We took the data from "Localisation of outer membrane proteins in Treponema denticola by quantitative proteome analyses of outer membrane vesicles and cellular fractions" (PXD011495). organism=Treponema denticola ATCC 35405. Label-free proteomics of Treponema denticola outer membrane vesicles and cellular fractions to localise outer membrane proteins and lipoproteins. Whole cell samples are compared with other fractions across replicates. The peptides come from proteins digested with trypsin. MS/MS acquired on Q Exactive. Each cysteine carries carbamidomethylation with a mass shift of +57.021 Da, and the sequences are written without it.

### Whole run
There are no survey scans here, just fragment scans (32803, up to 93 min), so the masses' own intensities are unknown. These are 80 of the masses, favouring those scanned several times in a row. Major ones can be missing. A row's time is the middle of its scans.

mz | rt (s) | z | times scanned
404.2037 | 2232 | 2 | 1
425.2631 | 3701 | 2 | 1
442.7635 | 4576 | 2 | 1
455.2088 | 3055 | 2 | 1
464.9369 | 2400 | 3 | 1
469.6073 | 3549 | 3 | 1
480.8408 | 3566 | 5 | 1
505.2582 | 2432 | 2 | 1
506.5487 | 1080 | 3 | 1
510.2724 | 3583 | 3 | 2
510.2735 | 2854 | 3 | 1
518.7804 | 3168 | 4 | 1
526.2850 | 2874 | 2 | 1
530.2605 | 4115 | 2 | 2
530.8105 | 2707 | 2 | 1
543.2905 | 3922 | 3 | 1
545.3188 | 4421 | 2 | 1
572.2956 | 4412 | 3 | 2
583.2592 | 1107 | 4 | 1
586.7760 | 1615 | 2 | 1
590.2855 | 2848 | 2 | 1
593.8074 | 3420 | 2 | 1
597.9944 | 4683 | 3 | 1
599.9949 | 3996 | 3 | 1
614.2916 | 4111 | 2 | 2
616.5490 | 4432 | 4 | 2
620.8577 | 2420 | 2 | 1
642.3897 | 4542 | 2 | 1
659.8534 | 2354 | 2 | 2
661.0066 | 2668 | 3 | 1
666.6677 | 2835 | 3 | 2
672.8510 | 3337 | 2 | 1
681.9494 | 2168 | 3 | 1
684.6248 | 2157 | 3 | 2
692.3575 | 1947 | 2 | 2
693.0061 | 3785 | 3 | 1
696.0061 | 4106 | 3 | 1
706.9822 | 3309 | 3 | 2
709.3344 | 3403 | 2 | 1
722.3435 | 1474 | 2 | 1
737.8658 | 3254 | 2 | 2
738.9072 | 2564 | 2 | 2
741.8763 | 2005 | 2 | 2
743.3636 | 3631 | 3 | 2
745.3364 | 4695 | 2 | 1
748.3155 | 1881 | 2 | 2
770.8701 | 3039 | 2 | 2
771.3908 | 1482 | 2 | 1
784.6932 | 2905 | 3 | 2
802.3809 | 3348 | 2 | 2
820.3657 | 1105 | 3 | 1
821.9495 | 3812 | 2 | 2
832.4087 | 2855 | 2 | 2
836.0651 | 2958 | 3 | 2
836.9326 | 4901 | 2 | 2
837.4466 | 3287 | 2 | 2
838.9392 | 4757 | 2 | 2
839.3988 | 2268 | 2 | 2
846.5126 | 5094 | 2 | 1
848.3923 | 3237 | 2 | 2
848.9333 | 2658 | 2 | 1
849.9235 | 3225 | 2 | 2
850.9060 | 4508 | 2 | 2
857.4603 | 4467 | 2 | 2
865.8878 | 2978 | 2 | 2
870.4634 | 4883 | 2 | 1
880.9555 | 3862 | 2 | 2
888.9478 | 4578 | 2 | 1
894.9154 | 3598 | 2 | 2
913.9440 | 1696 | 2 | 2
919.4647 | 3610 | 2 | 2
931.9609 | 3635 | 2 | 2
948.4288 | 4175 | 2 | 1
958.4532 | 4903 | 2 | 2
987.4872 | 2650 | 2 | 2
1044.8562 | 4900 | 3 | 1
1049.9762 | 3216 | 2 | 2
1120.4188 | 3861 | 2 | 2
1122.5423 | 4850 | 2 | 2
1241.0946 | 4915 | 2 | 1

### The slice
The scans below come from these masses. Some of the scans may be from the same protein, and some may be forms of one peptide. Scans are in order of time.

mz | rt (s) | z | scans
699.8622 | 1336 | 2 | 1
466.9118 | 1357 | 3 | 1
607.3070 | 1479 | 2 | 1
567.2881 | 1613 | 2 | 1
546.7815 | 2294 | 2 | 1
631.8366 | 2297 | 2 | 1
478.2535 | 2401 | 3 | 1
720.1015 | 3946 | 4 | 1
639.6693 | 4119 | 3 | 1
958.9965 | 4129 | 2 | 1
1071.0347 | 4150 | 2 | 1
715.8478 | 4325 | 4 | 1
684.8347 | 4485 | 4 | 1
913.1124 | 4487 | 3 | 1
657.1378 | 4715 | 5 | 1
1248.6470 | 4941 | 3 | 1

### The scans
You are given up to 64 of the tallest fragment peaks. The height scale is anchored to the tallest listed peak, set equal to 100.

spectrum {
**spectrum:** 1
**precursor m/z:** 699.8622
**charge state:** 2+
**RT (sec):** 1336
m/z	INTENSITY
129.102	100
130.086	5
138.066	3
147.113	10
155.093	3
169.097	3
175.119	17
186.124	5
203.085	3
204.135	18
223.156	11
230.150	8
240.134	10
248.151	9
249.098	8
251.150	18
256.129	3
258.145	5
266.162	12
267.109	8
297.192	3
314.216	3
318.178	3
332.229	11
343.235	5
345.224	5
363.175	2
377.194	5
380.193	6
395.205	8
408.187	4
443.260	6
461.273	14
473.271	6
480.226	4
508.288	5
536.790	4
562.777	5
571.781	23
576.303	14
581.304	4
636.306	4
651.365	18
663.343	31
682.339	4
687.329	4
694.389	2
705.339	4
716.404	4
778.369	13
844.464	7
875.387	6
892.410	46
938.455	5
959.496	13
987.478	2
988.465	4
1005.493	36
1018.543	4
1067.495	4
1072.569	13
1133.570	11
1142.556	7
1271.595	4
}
Assignments: 147.113 [y1 +K] | 204.135 [y2 +G] | 332.229 [y3 +K] | 461.273 [y4 +E] | 576.303 [y5 +D] | 705.339 [y6 +E] | 1018.543 [y9 +SLI] | 1133.570 [y10 +D] | 266.162 [b2 +HK] | 581.304 [b5 +DSL] | 694.389 [b6 +I] | 938.455 [b8 +ED] | 1067.495 [b9 +E] | 129.102 [y1-H2O] | 130.086 [y1-NH3] | 186.124 [y2-H2O] | 314.216 [y3-H2O] | 443.260 [y4-H2O] | 687.329 [y6-H2O] | 248.151 [b2-H2O] | 363.175 [b3-H2O]
Match: HKDSLIEDEKGK (near certain, 99%)
From: 5'-nucleotidase family protein (TDE_2257, Q73KG1)
Likely co-fragmented peptide: KEHLNDSGSGSLR/2 at m/z 700.35, with 175.119 [y1] | 258.145 [b2] | 395.205 [b3] | 508.288 [b4] | 663.343 [y7] | 778.369 [y8] | 892.410 [y9] | 1005.493 [y10] | 1142.556 [y11] | 1271.595 [y12]

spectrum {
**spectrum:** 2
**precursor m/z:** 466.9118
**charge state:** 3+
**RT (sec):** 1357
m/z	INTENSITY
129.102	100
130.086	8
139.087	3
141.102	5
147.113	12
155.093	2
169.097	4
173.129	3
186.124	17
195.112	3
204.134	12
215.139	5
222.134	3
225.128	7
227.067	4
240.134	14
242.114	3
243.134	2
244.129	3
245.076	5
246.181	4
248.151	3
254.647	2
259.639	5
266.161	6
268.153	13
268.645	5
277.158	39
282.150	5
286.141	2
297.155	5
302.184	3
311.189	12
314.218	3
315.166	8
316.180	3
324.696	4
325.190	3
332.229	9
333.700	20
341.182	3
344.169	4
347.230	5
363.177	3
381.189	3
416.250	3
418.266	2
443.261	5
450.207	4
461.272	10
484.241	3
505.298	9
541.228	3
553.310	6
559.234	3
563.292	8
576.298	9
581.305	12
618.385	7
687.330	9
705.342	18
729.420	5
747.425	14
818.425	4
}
Same neutral mass as scan 1, at another charge and at about the same time. Recurring here: that scan's b2, b5, y1, y2, y3, y4, y5 and y6.
Assignments: 147.113 [y1 +K] | 204.134 [y2 +G] | 332.229 [y3 +K] | 461.272 [y4 +E] | 576.298 [y5 +D] | 705.342 [y6 +E] | 818.425 [y7 +I] | 266.161 [b2 +HK] | 381.189 [b3 +D] | 581.305 [b5 +SL] | 129.102 [y1-H2O] | 130.086 [y1-NH3] | 186.124 [y2-H2O] | 314.218 [y3-H2O] | 443.261 [y4-H2O] | 222.134 [y4-H2O^2+] | 687.330 [y6-H2O] | 344.169 [y6-H2O^2+] | 248.151 [b2-H2O] | 363.177 [b3-H2O] | 450.207 [b4-H2O] | 563.292 [b5-H2O] | 282.150 [b5-H2O^2+] | 553.310 [a5] | 297.155 [internal EKG-H2O] | 315.166 [internal EKG]
Match: HKDSLIEDEKGK (near certain, 99%)
From: 5'-nucleotidase family protein (TDE_2257, Q73KG1)

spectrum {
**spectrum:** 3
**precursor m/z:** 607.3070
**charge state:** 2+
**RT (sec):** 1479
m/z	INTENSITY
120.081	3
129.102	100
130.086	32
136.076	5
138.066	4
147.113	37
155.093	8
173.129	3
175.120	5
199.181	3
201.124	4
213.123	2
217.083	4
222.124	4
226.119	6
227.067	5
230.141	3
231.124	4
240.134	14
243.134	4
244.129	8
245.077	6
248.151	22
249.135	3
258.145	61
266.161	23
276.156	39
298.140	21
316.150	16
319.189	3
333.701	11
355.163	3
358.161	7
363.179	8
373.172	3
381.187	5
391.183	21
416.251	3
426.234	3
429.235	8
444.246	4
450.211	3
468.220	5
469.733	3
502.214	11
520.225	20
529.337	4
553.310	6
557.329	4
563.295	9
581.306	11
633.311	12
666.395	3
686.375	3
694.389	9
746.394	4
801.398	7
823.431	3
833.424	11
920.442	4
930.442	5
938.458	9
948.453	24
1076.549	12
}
Compared with scan 1, the neutral mass is about 185.11 Da lighter. Shared peaks include scan 1's b2, b5, b6, b8 and y1. Moved by the same mass: scan 1's y4 to 276.156 (y2 here), y5 to 391.183 (y3 here), y6 to 520.225 (y4 here), y9 to 833.424 (y7 here), y10 to 948.453 (y8 here).
Assignments: 147.113 [y1 +K] | 276.156 [y2 +E] | 391.183 [y3 +D] | 520.225 [y4 +E] | 633.311 [y5 +I] | 746.394 [y6 +L] | 833.424 [y7 +S] | 948.453 [y8 +D] | 1076.549 [y9 +K] | 266.161 [b2 +HK] | 381.187 [b3 +D] | 468.220 [b4 +S] | 581.306 [b5 +L] | 694.389 [b6 +I] | 823.431 [b7 +E] | 938.458 [b8 +D] | 469.733 [b8^2+] | 129.102 [y1-H2O] | 130.086 [y1-NH3] | 258.145 [y2-H2O] | 373.172 [y3-H2O] | 502.214 [y4-H2O] | 930.442 [y8-H2O] | 248.151 [b2-H2O] | 249.135 [b2-NH3] | 363.179 [b3-H2O] | 450.211 [b4-H2O] | 563.295 [b5-H2O] | 920.442 [b8-H2O] | 553.310 [a5] | 666.395 [a6] | 173.129 [internal SL-CO] | 201.124 [internal SL] | 217.083 [internal ED-CO] | 227.067 [internal ED-H2O] | 243.134 [internal IE] | 244.129 [internal KD] | 245.077 [internal ED] | 298.140 [internal DSL-H2O] | 316.150 [internal DSL] | 358.161 [internal IED] | 429.235 [internal DSLI] | 444.246 [internal KDSL]
Match: HKDSLIEDEK (near certain, 99%)
From: 5'-nucleotidase family protein (TDE_2257, Q73KG1)

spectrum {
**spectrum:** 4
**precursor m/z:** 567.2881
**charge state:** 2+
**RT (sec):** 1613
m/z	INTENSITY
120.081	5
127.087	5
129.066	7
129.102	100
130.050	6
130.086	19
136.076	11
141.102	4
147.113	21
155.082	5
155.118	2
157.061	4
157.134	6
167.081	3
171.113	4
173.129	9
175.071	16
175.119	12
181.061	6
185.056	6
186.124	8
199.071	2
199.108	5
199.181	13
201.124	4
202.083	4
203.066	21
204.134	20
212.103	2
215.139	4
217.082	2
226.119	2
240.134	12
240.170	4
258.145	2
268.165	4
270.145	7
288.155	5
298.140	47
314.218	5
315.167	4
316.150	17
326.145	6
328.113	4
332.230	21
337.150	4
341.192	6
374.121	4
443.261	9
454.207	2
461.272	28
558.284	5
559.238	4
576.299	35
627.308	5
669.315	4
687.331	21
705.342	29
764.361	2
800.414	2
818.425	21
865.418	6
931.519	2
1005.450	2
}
Compared with scan 1, this peptide measures about 265.15 Da lighter. The peaks in common include scan 1's y1, y2, y3, y4, y5 and y6. Shifted by that mass: scan 1's b5 to 316.150 (b3 here).
Assignments: 147.113 [y1 +K] | 204.134 [y2 +G] | 332.230 [y3 +K] | 461.272 [y4 +E] | 576.299 [y5 +D] | 705.342 [y6 +E] | 818.425 [y7 +I] | 203.066 [b2 +DS] | 316.150 [b3 +L] | 129.102 [y1-H2O] | 130.086 [y1-NH3] | 186.124 [y2-H2O] | 314.218 [y3-H2O] | 443.261 [y4-H2O] | 687.331 [y6-H2O] | 800.414 [y7-H2O] | 185.056 [b2-H2O] | 298.140 [b3-H2O] | 175.071 [a2] | 288.155 [a3] | 173.129 [internal SL-CO] | 201.124 [internal SL] | 240.134 [internal EK-H2O] | 258.145 [internal EK] | 315.167 [internal EKG] | 374.121 [internal EDE]
Match: DSLIEDEKGK (near certain, 99%)
From: 5'-nucleotidase family protein (TDE_2257, Q73KG1)

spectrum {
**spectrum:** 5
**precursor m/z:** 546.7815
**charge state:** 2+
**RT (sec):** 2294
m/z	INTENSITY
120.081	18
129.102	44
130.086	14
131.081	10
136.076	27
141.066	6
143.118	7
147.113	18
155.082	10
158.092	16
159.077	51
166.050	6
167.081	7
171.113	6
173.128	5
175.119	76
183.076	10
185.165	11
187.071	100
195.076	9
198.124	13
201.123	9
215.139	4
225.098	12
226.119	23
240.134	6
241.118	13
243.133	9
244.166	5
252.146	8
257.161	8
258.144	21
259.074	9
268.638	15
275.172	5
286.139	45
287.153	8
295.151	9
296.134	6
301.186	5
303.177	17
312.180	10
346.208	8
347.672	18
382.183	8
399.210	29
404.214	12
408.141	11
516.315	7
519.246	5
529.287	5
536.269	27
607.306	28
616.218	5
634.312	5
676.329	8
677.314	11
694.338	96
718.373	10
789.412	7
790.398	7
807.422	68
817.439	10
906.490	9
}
Assignments: 175.119 [y1 +R] | 312.180 [y2 +H] | 399.210 [y3 +S] | 536.269 [y4 +H] | 607.306 [y5 +A] | 694.338 [y6 +S] | 347.672 [y6^2+] | 807.422 [y7 +L] | 404.214 [y7^2+] | 906.490 [y8 +V] | 187.071 [b2 +DA] | 286.139 [b3 +V] | 158.092 [y1-NH3] | 295.151 [y2-NH3] | 382.183 [y3-NH3] | 519.246 [y4-NH3] | 677.314 [y6-NH3] | 789.412 [y7-H2O] | 790.398 [y7-NH3] | 159.077 [a2] | 258.144 [a3] | 143.118 [internal AV-CO] | 171.113 [internal AV] | 173.128 [internal LS-CO] | 201.123 [internal LS] | 225.098 [internal HS] | 296.134 [internal SAH]
Match: DAVLSAHSHR (near certain, 99%)
From: 5'-nucleotidase family protein (TDE_2257, Q73KG1)

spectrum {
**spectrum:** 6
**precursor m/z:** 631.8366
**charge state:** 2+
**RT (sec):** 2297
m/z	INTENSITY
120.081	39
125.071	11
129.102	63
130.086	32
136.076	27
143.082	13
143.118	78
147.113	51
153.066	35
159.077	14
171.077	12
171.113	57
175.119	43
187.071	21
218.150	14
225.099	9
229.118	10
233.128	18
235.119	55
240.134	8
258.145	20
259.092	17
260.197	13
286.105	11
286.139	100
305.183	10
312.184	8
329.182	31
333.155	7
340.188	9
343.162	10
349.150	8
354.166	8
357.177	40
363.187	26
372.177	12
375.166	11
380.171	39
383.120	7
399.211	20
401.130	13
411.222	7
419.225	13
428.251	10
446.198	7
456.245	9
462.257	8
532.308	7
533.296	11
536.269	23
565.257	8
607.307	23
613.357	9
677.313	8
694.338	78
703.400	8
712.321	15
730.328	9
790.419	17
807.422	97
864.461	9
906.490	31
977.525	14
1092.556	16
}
Relative to scan 5, the neutral mass is about 170.11 Da heavier. Shared peaks include that scan's y1, y3, y4, y5, y6, y7 and y8. Shifted by that mass: that scan's b2 to 357.177 (b4 here), b3 to 456.245 (b5 here).
Assignments: 175.119 [y1 +R] | 399.211 [y3 +SH] | 536.269 [y4 +H] | 607.307 [y5 +A] | 694.338 [y6 +S] | 807.422 [y7 +L] | 906.490 [y8 +V] | 977.525 [y9 +A] | 1092.556 [y10 +D] | 171.113 [b2 +GL] | 286.139 [b3 +D] | 357.177 [b4 +A] | 456.245 [b5 +V] | 864.461 [b9] | 677.313 [y6-NH3] | 143.118 [a2] | 258.145 [a3] | 329.182 [a4] | 428.251 [a5] | 159.077 [internal SA] | 187.071 [internal DA] | 225.099 [internal HS] | 229.118 [internal LD]
Match: GLDAVLSAHSHR (near certain, 99%)
From: 5'-nucleotidase family protein (TDE_2257, Q73KG1)

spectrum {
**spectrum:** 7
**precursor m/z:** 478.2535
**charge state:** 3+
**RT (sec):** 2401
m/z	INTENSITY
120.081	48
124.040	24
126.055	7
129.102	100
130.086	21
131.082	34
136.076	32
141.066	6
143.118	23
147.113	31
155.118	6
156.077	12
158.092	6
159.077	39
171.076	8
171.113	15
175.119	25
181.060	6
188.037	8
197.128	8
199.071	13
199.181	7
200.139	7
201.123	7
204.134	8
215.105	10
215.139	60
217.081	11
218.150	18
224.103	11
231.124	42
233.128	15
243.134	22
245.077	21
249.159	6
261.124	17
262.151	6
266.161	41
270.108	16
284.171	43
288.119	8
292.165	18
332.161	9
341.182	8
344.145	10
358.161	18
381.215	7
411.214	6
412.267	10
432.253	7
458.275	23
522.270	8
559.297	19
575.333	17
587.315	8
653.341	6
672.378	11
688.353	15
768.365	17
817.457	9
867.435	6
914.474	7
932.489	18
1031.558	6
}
Assignments: 147.113 [y1 +K] | 284.171 [y2 +H] | 412.267 [y3 +K] | 575.333 [y4 +Y] | 817.457 [y6 +EI] | 932.489 [y7 +D] | 1031.558 [y8 +V] | 243.134 [b2 +IE] | 129.102 [y1-H2O] | 130.086 [y1-NH3] | 266.161 [y2-H2O] | 914.474 [y7-H2O] | 215.139 [a2] | 270.108 [internal ESA-H2O] | 288.119 [internal ESA] | 344.145 [internal VDE] | 358.161 [internal DEI] | 136.076 [Imm-Y]
Match: IESAVDEIYKHK selected as M+1 (near certain, 99%)
From: 5'-nucleotidase family protein (TDE_2257, Q73KG1)

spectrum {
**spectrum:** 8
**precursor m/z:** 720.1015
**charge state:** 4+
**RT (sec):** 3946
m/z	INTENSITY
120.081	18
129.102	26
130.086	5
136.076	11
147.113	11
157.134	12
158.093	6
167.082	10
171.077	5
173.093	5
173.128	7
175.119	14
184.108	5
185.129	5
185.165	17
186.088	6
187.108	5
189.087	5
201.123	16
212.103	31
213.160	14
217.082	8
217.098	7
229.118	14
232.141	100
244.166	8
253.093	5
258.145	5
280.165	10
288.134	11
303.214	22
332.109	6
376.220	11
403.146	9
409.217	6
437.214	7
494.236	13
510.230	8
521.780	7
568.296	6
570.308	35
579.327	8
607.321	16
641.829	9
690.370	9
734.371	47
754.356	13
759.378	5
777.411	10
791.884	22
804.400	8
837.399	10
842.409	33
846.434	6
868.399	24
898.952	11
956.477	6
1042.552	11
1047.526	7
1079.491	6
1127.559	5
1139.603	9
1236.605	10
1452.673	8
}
Assignments: 175.119 [y1 +R] | 232.141 [y2 +G] | 510.230 [y4 +YD] | 568.296 [y10^2+] | 641.829 [y11^2+ +F] | 734.371 [y13^2+ +GQ] | 791.884 [y14^2+ +D] | 842.409 [y15^2+ +T] | 898.952 [y16^2+ +I] | 185.129 [b2 +AI] | 437.214 [b4 +DH] | 494.236 [b5 +G] | 607.321 [b6 +I] | 754.356 [b7 +M(ox)] | 868.399 [b8 +N] | 1079.491 [b10 +PN] | 158.093 [y1-NH3] | 1047.526 [y9-NH3] | 804.400 [b8-CH4SO] | 157.134 [a2] | 409.217 [a4] | 579.327 [a6] | 184.108 [internal NP-CO] | 186.088 [internal GQ] | 189.087 [internal TD-CO] | 201.123 [internal ID-CO] | 212.103 [internal NP] | 217.082 [internal TD] | 229.118 [internal ID] | 253.093 [internal DH] | 120.081 [Imm-F] | 136.076 [Imm-Y]
Match: AIDHGIM(ox)NPNITDGQFAGLRVEYDGR selected as M+2 (near certain, 98%)
From: 5'-nucleotidase family protein (TDE_2257, Q73KG1)

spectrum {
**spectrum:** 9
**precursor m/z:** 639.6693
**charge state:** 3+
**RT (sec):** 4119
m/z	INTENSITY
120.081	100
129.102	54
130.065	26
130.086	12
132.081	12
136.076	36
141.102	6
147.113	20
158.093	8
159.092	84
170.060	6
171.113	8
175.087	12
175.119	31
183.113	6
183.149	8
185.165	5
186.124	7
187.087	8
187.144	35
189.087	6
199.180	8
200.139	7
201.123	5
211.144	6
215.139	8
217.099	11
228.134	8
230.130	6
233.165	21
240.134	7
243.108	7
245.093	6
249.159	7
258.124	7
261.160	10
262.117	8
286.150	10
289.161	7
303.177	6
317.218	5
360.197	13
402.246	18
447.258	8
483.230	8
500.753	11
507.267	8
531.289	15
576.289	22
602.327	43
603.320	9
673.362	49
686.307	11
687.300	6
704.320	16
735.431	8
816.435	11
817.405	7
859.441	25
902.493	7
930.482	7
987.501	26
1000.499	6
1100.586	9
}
Assignments: 175.119 [y1 +R] | 303.177 [y2 +Q] | 402.246 [y3 +V] | 531.289 [y4 +E] | 602.327 [y5 +A] | 673.362 [y6 +A] | 859.441 [y7 +W] | 1100.586 [y10 +LGA] | 704.320 [b7] | 817.405 [b8 +L] | 930.482 [b9 +L] | 158.093 [y1-NH3] | 286.150 [y2-NH3] | 686.307 [b7-H2O] | 687.300 [b7-NH3] | 189.087 [a2] | 902.493 [a9] | 159.092 [Imm-W]
Match: SEKGSNTLLGAWAAEVQR (very likely, 90%)
From: 5'-nucleotidase family protein (TDE_2257, Q73KG1)

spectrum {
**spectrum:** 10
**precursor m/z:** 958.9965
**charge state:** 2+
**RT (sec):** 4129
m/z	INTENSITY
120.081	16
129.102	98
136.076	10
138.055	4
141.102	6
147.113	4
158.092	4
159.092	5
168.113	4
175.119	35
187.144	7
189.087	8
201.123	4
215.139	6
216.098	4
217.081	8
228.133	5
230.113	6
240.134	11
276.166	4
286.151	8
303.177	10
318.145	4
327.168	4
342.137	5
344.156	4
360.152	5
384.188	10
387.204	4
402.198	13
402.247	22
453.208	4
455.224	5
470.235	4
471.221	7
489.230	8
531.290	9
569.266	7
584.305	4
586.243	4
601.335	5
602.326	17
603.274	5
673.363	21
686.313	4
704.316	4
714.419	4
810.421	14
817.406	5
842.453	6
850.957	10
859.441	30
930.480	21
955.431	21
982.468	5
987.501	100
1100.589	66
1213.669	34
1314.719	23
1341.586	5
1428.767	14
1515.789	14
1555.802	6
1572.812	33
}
The same neutral mass as scan 9, in a different charge state and at about the same time. The peaks in common include scan 9's y1, y2, y3, y4, y5, y6, y7 and y10.
Assignments: 175.119 [y1 +R] | 303.177 [y2 +Q] | 402.247 [y3 +V] | 531.290 [y4 +E] | 602.326 [y5 +A] | 673.363 [y6 +A] | 859.441 [y7 +W] | 1100.589 [y10 +LGA] | 1213.669 [y11 +L] | 1314.719 [y12 +T] | 1428.767 [y13 +N] | 1515.789 [y14 +S] | 1572.812 [y15 +G] | 850.957 [y16^2+ +K] | 217.081 [b2 +SE] | 402.198 [b4 +KG] | 489.230 [b5 +S] | 603.274 [b6 +N] | 704.316 [b7 +T] | 817.406 [b8 +L] | 930.480 [b9 +L] | 158.092 [y1-NH3] | 286.151 [y2-NH3] | 327.168 [b3-H2O] | 384.188 [b4-H2O] | 471.221 [b5-H2O] | 586.243 [b6-NH3] | 686.313 [b7-H2O] | 189.087 [a2] | 187.144 [internal TL-CO] | 215.139 [internal TL] | 216.098 [internal NT] | 228.133 [internal VQ] | 360.152 [internal GSNT] | 159.092 [Imm-W]
Match: SEKGSNTLLGAWAAEVQR (near certain, 99%)
From: 5'-nucleotidase family protein (TDE_2257, Q73KG1)

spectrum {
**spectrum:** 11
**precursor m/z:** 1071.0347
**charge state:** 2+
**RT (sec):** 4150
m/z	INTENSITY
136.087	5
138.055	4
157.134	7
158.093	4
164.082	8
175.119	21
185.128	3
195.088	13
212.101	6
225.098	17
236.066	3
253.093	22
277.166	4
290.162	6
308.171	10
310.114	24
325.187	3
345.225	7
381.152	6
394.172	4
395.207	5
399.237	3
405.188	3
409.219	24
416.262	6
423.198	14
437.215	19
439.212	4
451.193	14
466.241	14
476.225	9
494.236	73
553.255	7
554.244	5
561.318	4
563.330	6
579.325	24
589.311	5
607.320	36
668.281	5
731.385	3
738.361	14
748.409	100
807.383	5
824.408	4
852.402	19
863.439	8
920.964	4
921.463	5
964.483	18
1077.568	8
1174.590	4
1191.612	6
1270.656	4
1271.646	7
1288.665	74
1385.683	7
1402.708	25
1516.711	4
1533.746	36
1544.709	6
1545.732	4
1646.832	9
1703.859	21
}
Assignments: 175.119 [y1 +R] | 345.225 [y3 +GL] | 416.262 [y4 +A] | 563.330 [y5 +F] | 748.409 [y7 +GQ] | 863.439 [y8 +D] | 964.483 [y9 +T] | 1077.568 [y10 +I] | 1191.612 [y11 +N] | 1288.665 [y12 +P] | 1402.708 [y13 +N] | 1533.746 [y14 +M] | 1646.832 [y15 +I] | 1703.859 [y16 +G] | 920.964 [y17^2+ +H] | 185.128 [b2 +AI] | 437.215 [b4 +DH] | 494.236 [b5 +G] | 607.320 [b6 +I] | 738.361 [b7 +M] | 852.402 [b8 +N] | 158.093 [y1-NH3] | 399.237 [y4-NH3] | 731.385 [y7-NH3] | 1174.590 [y11-NH3] | 1270.656 [y12-H2O] | 1271.646 [y12-NH3] | 1385.683 [y13-NH3] | 1516.711 [y14-NH3] | 476.225 [b5-H2O] | 589.311 [b6-H2O] | 157.134 [a2] | 409.219 [a4] | 466.241 [a5] | 579.325 [a6] | 824.408 [a8] | 195.088 [internal HG] | 212.101 [internal NP] | 225.098 [internal DH-CO] | 253.093 [internal DH] | 308.171 [internal HGI] | 310.114 [internal DHG] | 325.187 [internal PNI] | 423.198 [internal IDHG] | 439.212 [internal HGIM] | 921.463 [y17^2+ isotope]
Match: AIDHGIMNPNITDGQFAGLR selected as M+1 (near certain, 99%)
From: 5'-nucleotidase family protein (TDE_2257, Q73KG1)

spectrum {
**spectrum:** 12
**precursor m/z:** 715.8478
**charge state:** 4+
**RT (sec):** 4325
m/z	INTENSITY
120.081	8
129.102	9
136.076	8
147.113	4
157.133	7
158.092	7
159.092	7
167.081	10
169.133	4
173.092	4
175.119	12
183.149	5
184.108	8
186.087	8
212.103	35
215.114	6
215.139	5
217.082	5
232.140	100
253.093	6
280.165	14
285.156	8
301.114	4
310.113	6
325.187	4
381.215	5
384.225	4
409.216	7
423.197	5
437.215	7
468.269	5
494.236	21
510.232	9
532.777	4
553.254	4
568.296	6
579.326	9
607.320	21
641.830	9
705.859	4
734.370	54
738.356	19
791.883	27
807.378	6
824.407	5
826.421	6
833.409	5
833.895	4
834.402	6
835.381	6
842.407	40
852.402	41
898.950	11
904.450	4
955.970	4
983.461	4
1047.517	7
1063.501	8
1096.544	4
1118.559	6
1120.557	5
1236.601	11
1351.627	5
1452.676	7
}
Assignments: 175.119 [y1 +R] | 232.140 [y2 +G] | 510.232 [y4 +YD] | 532.777 [y9^2+] | 568.296 [y10^2+ +A] | 641.830 [y11^2+ +F] | 705.859 [y12^2+ +Q] | 734.370 [y13^2+ +G] | 791.883 [y14^2+ +D] | 842.407 [y15^2+ +T] | 898.950 [y16^2+ +I] | 955.970 [y17^2+ +N] | 437.215 [b4] | 494.236 [b5 +G] | 607.320 [b6 +I] | 738.356 [b7 +M] | 852.402 [b8 +N] | 1063.501 [b10 +PN] | 158.092 [y1-NH3] | 215.114 [y2-NH3] | 1047.517 [y9-NH3] | 1118.559 [y10-NH3] | 833.409 [y15-H2O^2+] | 833.895 [y15-NH3^2+] | 835.381 [b8-NH3] | 157.133 [a2] | 409.216 [a4] | 579.326 [a6] | 824.407 [a8] | 184.108 [internal NP-CO] | 186.087 [internal GQ] | 212.103 [internal NP] | 215.139 [internal IT] | 217.082 [internal TD] | 253.093 [internal DH] | 301.114 [internal DGQ] | 310.113 [internal DHG] | 325.187 [internal PNI] | 423.197 [internal IDHG] | 120.081 [Imm-F] | 136.076 [Imm-Y] | 834.402 [y15-NH3^2+ isotope]
Match: AIDHGIMNPNITDGQFAGLRVEYDGR selected as M+1 (likely, 75%) or AIDHGIMNPN(deam)ITDGQFAGLRVEYDGR (long shot, 15%) or other (long shot, 10%)
The extra dalton could be deamidation or an isotope peak.
From: 5'-nucleotidase family protein (TDE_2257, Q73KG1)

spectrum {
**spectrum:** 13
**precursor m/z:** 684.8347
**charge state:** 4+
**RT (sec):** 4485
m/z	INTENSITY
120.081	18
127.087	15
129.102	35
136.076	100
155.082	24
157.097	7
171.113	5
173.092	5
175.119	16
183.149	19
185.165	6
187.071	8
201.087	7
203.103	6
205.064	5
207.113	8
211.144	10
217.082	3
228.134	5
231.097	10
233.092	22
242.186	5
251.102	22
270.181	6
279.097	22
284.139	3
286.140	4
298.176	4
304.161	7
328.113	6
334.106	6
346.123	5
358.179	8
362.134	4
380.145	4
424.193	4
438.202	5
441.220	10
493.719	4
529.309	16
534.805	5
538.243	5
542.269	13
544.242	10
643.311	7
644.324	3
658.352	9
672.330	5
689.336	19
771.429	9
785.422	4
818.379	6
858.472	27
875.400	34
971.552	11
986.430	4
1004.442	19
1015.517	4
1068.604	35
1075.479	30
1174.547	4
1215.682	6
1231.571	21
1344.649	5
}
Assignments: 175.119 [y1 +R] | 304.161 [y2 +E] | 441.220 [y3 +H] | 542.269 [y4 +T] | 689.336 [y5 +F] | 818.379 [y6 +E] | 875.400 [y7 +G] | 438.202 [y7^2+] | 1004.442 [y8 +E] | 1075.479 [y9 +A] | 538.243 [y9^2+] | 1174.547 [y10 +V] | 1231.571 [y11 +G] | 1344.649 [y12 +I] | 279.097 [b2 +YD] | 380.145 [b3 +T] | 424.193 [y3-NH3] | 986.430 [y8-H2O] | 493.719 [y8-H2O^2+] | 362.134 [b3-H2O] | 251.102 [a2] | 129.102 [internal GV-CO] | 157.097 [internal GV] | 171.113 [internal IG] | 173.092 [internal AE-CO] | 183.149 [internal PI-CO] | 187.071 [internal GE] | 201.087 [internal AE] | 203.103 [internal TE-CO] | 205.064 [internal M(ox)G] | 211.144 [internal PI] | 217.082 [internal DT] | 228.134 [internal GVA] | 231.097 [internal TE] | 242.186 [internal LK] | 270.181 [internal VIG] | 286.140 [internal GEV] | 328.113 [internal DTE-H2O] | 334.106 [internal M(ox)GE] | 346.123 [internal DTE] | 358.179 [internal PIM(ox)] | 544.242 [internal PIM(ox)GE] | 643.311 [internal PIM(ox)GEV] | 120.081 [Imm-F] | 136.076 [Imm-Y]
Match: YDTELKPIM(ox)GEVIGVAEGEFTHER (near certain, 99%)
From: 5'-nucleotidase family protein (TDE_2257, Q73KG1)
Likely co-fragmented peptide: GPFPLSIEPTGVR/2 at m/z 685.38, with 155.082 [b2] | 529.309 [y5] | 658.352 [y6] | 858.472 [y8] | 971.552 [y9] | 1068.604 [y10]

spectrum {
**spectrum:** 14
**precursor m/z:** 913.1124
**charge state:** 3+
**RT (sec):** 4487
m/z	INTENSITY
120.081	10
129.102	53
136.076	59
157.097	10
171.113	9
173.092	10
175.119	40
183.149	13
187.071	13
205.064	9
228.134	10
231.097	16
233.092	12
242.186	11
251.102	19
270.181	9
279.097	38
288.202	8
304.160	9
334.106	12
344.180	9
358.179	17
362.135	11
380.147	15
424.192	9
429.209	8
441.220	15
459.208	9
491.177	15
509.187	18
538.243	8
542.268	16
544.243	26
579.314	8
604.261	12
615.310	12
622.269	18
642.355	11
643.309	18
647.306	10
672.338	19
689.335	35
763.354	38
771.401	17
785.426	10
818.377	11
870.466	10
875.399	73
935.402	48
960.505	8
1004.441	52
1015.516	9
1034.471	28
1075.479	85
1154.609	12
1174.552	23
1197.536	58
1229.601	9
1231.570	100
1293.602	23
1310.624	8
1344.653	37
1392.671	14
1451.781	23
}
Assignments: 175.119 [y1 +R] | 304.160 [y2 +E] | 441.220 [y3 +H] | 542.268 [y4 +T] | 689.335 [y5 +F] | 818.377 [y6 +E] | 875.399 [y7 +G] | 1004.441 [y8 +E] | 1075.479 [y9 +A] | 538.243 [y9^2+] | 1174.552 [y10 +V] | 1231.570 [y11 +G] | 1344.653 [y12 +I] | 279.097 [b2 +YD] | 380.147 [b3 +T] | 509.187 [b4 +E] | 622.269 [b5 +L] | 960.505 [b8 +KPI] | 1293.602 [b11 +M(ox)GE] | 647.306 [b11^2+] | 1392.671 [b12 +V] | 424.192 [y3-NH3] | 362.135 [b3-H2O] | 491.177 [b4-H2O] | 604.261 [b5-H2O] | 1229.601 [b11-CH4SO] | 251.102 [a2] | 129.102 [internal GV-CO] | 157.097 [internal GV] | 171.113 [internal IG] | 187.071 [internal GE] | 205.064 [internal M(ox)G] | 228.134 [internal GVA] | 231.097 [internal TE] | 242.186 [internal LK] | 270.181 [internal VIG] | 334.106 [internal M(ox)GE] | 344.180 [internal TEL] | 358.179 [internal PIM(ox)] | 459.208 [internal DTEL] | 544.243 [internal PIM(ox)GE] | 643.309 [internal PIM(ox)GEV] | 120.081 [Imm-F] | 136.076 [Imm-Y]
Match: YDTELKPIM(ox)GEVIGVAEGEFTHER selected as M+1 (near certain, 99%)
From: 5'-nucleotidase family protein (TDE_2257, Q73KG1)

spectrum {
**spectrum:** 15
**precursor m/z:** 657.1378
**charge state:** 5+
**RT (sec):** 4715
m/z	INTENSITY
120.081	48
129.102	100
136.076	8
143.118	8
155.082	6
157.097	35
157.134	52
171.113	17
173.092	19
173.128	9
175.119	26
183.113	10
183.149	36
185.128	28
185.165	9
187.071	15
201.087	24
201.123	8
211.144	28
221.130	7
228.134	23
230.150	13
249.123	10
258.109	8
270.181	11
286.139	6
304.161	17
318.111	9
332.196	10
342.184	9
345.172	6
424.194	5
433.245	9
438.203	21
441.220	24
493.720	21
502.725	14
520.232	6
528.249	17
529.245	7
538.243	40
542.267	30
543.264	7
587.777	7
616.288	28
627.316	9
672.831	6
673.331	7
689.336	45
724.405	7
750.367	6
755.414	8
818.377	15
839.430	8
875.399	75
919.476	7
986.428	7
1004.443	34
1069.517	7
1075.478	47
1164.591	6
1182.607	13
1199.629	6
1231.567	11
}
Assignments: 175.119 [y1 +R] | 304.161 [y2 +E] | 441.220 [y3 +H] | 542.267 [y4 +T] | 689.336 [y5 +F] | 345.172 [y5^2+] | 818.377 [y6 +E] | 875.399 [y7 +G] | 438.203 [y7^2+] | 1004.443 [y8 +E] | 502.725 [y8^2+] | 1075.478 [y9 +A] | 538.243 [y9^2+] | 587.777 [y10^2+ +V] | 1231.567 [y11 +G] | 616.288 [y11^2+] | 672.831 [y12^2+ +I] | 185.128 [b2 +AL] | 332.196 [b3 +F] | 433.245 [b4 +T] | 724.405 [b6 +KY] | 839.430 [b7 +D] | 1069.517 [b9 +TE] | 1182.607 [b10 +L] | 919.476 [b16^2+] | 424.194 [y3-NH3] | 986.428 [y8-H2O] | 493.720 [y8-H2O^2+] | 1164.591 [b10-H2O] | 157.134 [a2] | 129.102 [internal GV-CO] | 143.118 [internal IG-CO] | 157.097 [internal GV] | 171.113 [internal IG] | 173.092 [internal AE-CO] | 183.149 [internal PI-CO] | 187.071 [internal GE] | 201.087 [internal AE] | 211.144 [internal PI] | 221.130 [internal FT-CO] | 228.134 [internal GVA] | 230.150 [internal TK] | 249.123 [internal FT] | 258.109 [internal AEG] | 270.181 [internal VIG] | 286.139 [internal GEV] | 318.111 [internal MGE] | 342.184 [internal PIM] | 528.249 [internal PIMGE] | 627.316 [internal PIMGEV] | 120.081 [Imm-F] | 136.076 [Imm-Y] | 673.331 [y12^2+ isotope]
Match: ALFTKYDTELKPIMGEVIGVAEGEFTHER selected as M+1 (near certain, 99%)
From: 5'-nucleotidase family protein (TDE_2257, Q73KG1)

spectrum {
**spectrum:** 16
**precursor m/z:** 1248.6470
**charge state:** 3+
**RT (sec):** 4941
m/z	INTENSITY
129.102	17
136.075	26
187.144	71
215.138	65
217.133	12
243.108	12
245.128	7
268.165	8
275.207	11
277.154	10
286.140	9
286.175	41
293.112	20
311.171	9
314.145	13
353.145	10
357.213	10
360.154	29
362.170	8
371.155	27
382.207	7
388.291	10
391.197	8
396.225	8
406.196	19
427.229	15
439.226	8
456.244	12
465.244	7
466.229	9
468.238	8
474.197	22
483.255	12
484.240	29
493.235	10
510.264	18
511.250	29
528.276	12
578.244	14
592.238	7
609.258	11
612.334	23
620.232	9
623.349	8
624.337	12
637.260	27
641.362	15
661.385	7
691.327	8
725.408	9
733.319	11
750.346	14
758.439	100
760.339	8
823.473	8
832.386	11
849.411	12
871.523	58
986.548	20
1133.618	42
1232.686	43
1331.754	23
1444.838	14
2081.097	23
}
Assignments: 275.207 [y2 +KK] | 388.291 [y3 +I] | 661.385 [y6 +GSE] | 758.439 [y7 +P] | 871.523 [y8 +L] | 986.548 [y9 +D] | 1133.618 [y10 +F] | 1232.686 [y11 +V] | 1331.754 [y12 +V] | 1444.838 [y13 +L] | 2081.097 [y18] | 215.138 [b2 +TL] | 286.175 [b3 +A] | 357.213 [b4 +A] | 528.276 [b6 +GN] | 641.362 [b7 +I] | 129.102 [y1-H2O] | 268.165 [b3-H2O] | 396.225 [b5-H2O] | 510.264 [b6-H2O] | 511.250 [b6-NH3] | 623.349 [b7-H2O] | 624.337 [b7-NH3] | 823.473 [b9-H2O] | 187.144 [a2] | 217.133 [internal PF-CO] | 243.108 [internal AGN] | 245.128 [internal PF] | 277.154 [internal LY] | 286.140 [internal GDL] | 293.112 [internal YE] | 314.145 [internal AAGN] | 360.154 [internal PFD] | 362.170 [internal VFD] | 371.155 [internal PGSE] | 391.197 [internal NYL] | 406.196 [internal LYE] | 474.197 [internal PFDN] | 484.240 [internal PGSEI] | 612.334 [internal PGSEIK] | 637.260 [internal PFDNY] | 750.346 [internal PFDNYL] | 136.075 [Imm-Y]
Match: TLAAGNITVGDLYEIMPFDNYLVVFDLPGSEIKK selected as M+1 (very likely, 90%)
From: 5'-nucleotidase family protein (TDE_2257, Q73KG1)

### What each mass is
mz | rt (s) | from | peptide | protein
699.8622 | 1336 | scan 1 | HKDSLIEDEKGK | 5'-nucleotidase family protein (Q73KG1)
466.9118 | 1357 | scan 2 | HKDSLIEDEKGK | 5'-nucleotidase family protein (Q73KG1)
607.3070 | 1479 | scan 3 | HKDSLIEDEK | 5'-nucleotidase family protein (Q73KG1)
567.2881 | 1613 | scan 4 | DSLIEDEKGK | 5'-nucleotidase family protein (Q73KG1)
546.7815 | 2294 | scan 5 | DAVLSAHSHR | 5'-nucleotidase family protein (Q73KG1)
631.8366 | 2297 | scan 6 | GLDAVLSAHSHR | 5'-nucleotidase family protein (Q73KG1)
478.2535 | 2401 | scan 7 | IESAVDEIYKHK selected as M+1 | 5'-nucleotidase family protein (Q73KG1)
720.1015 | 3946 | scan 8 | AIDHGIM(ox)NPNITDGQFAGLRVEYDGR selected as M+2 | 5'-nucleotidase family protein (Q73KG1)
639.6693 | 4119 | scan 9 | SEKGSNTLLGAWAAEVQR | 5'-nucleotidase family protein (Q73KG1)
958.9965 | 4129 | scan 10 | SEKGSNTLLGAWAAEVQR | 5'-nucleotidase family protein (Q73KG1)
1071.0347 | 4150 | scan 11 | AIDHGIMNPNITDGQFAGLR selected as M+1 | 5'-nucleotidase family protein (Q73KG1)
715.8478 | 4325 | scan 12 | AIDHGIMNPNITDGQFAGLRVEYDGR selected as M+1 (uncertain) | 5'-nucleotidase family protein (Q73KG1)
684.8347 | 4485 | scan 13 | YDTELKPIM(ox)GEVIGVAEGEFTHER | 5'-nucleotidase family protein (Q73KG1)
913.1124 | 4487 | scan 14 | YDTELKPIM(ox)GEVIGVAEGEFTHER selected as M+1 | 5'-nucleotidase family protein (Q73KG1)
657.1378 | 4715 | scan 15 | ALFTKYDTELKPIMGEVIGVAEGEFTHER selected as M+1 | 5'-nucleotidase family protein (Q73KG1)
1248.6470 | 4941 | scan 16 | TLAAGNITVGDLYEIMPFDNYLVVFDLPGSEIKK selected as M+1 | 5'-nucleotidase family protein (Q73KG1)

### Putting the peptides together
- Scans 1, 2, 3, 4, 5, 6, 7, 8, 9, 10, 11, 12, 13, 14, 15 and 16: 12 peptides of 5'-nucleotidase family protein (TDE_2257, Q73KG1). These scans cover residues 260-271, 308-376 and 394-453 of its 533 residues.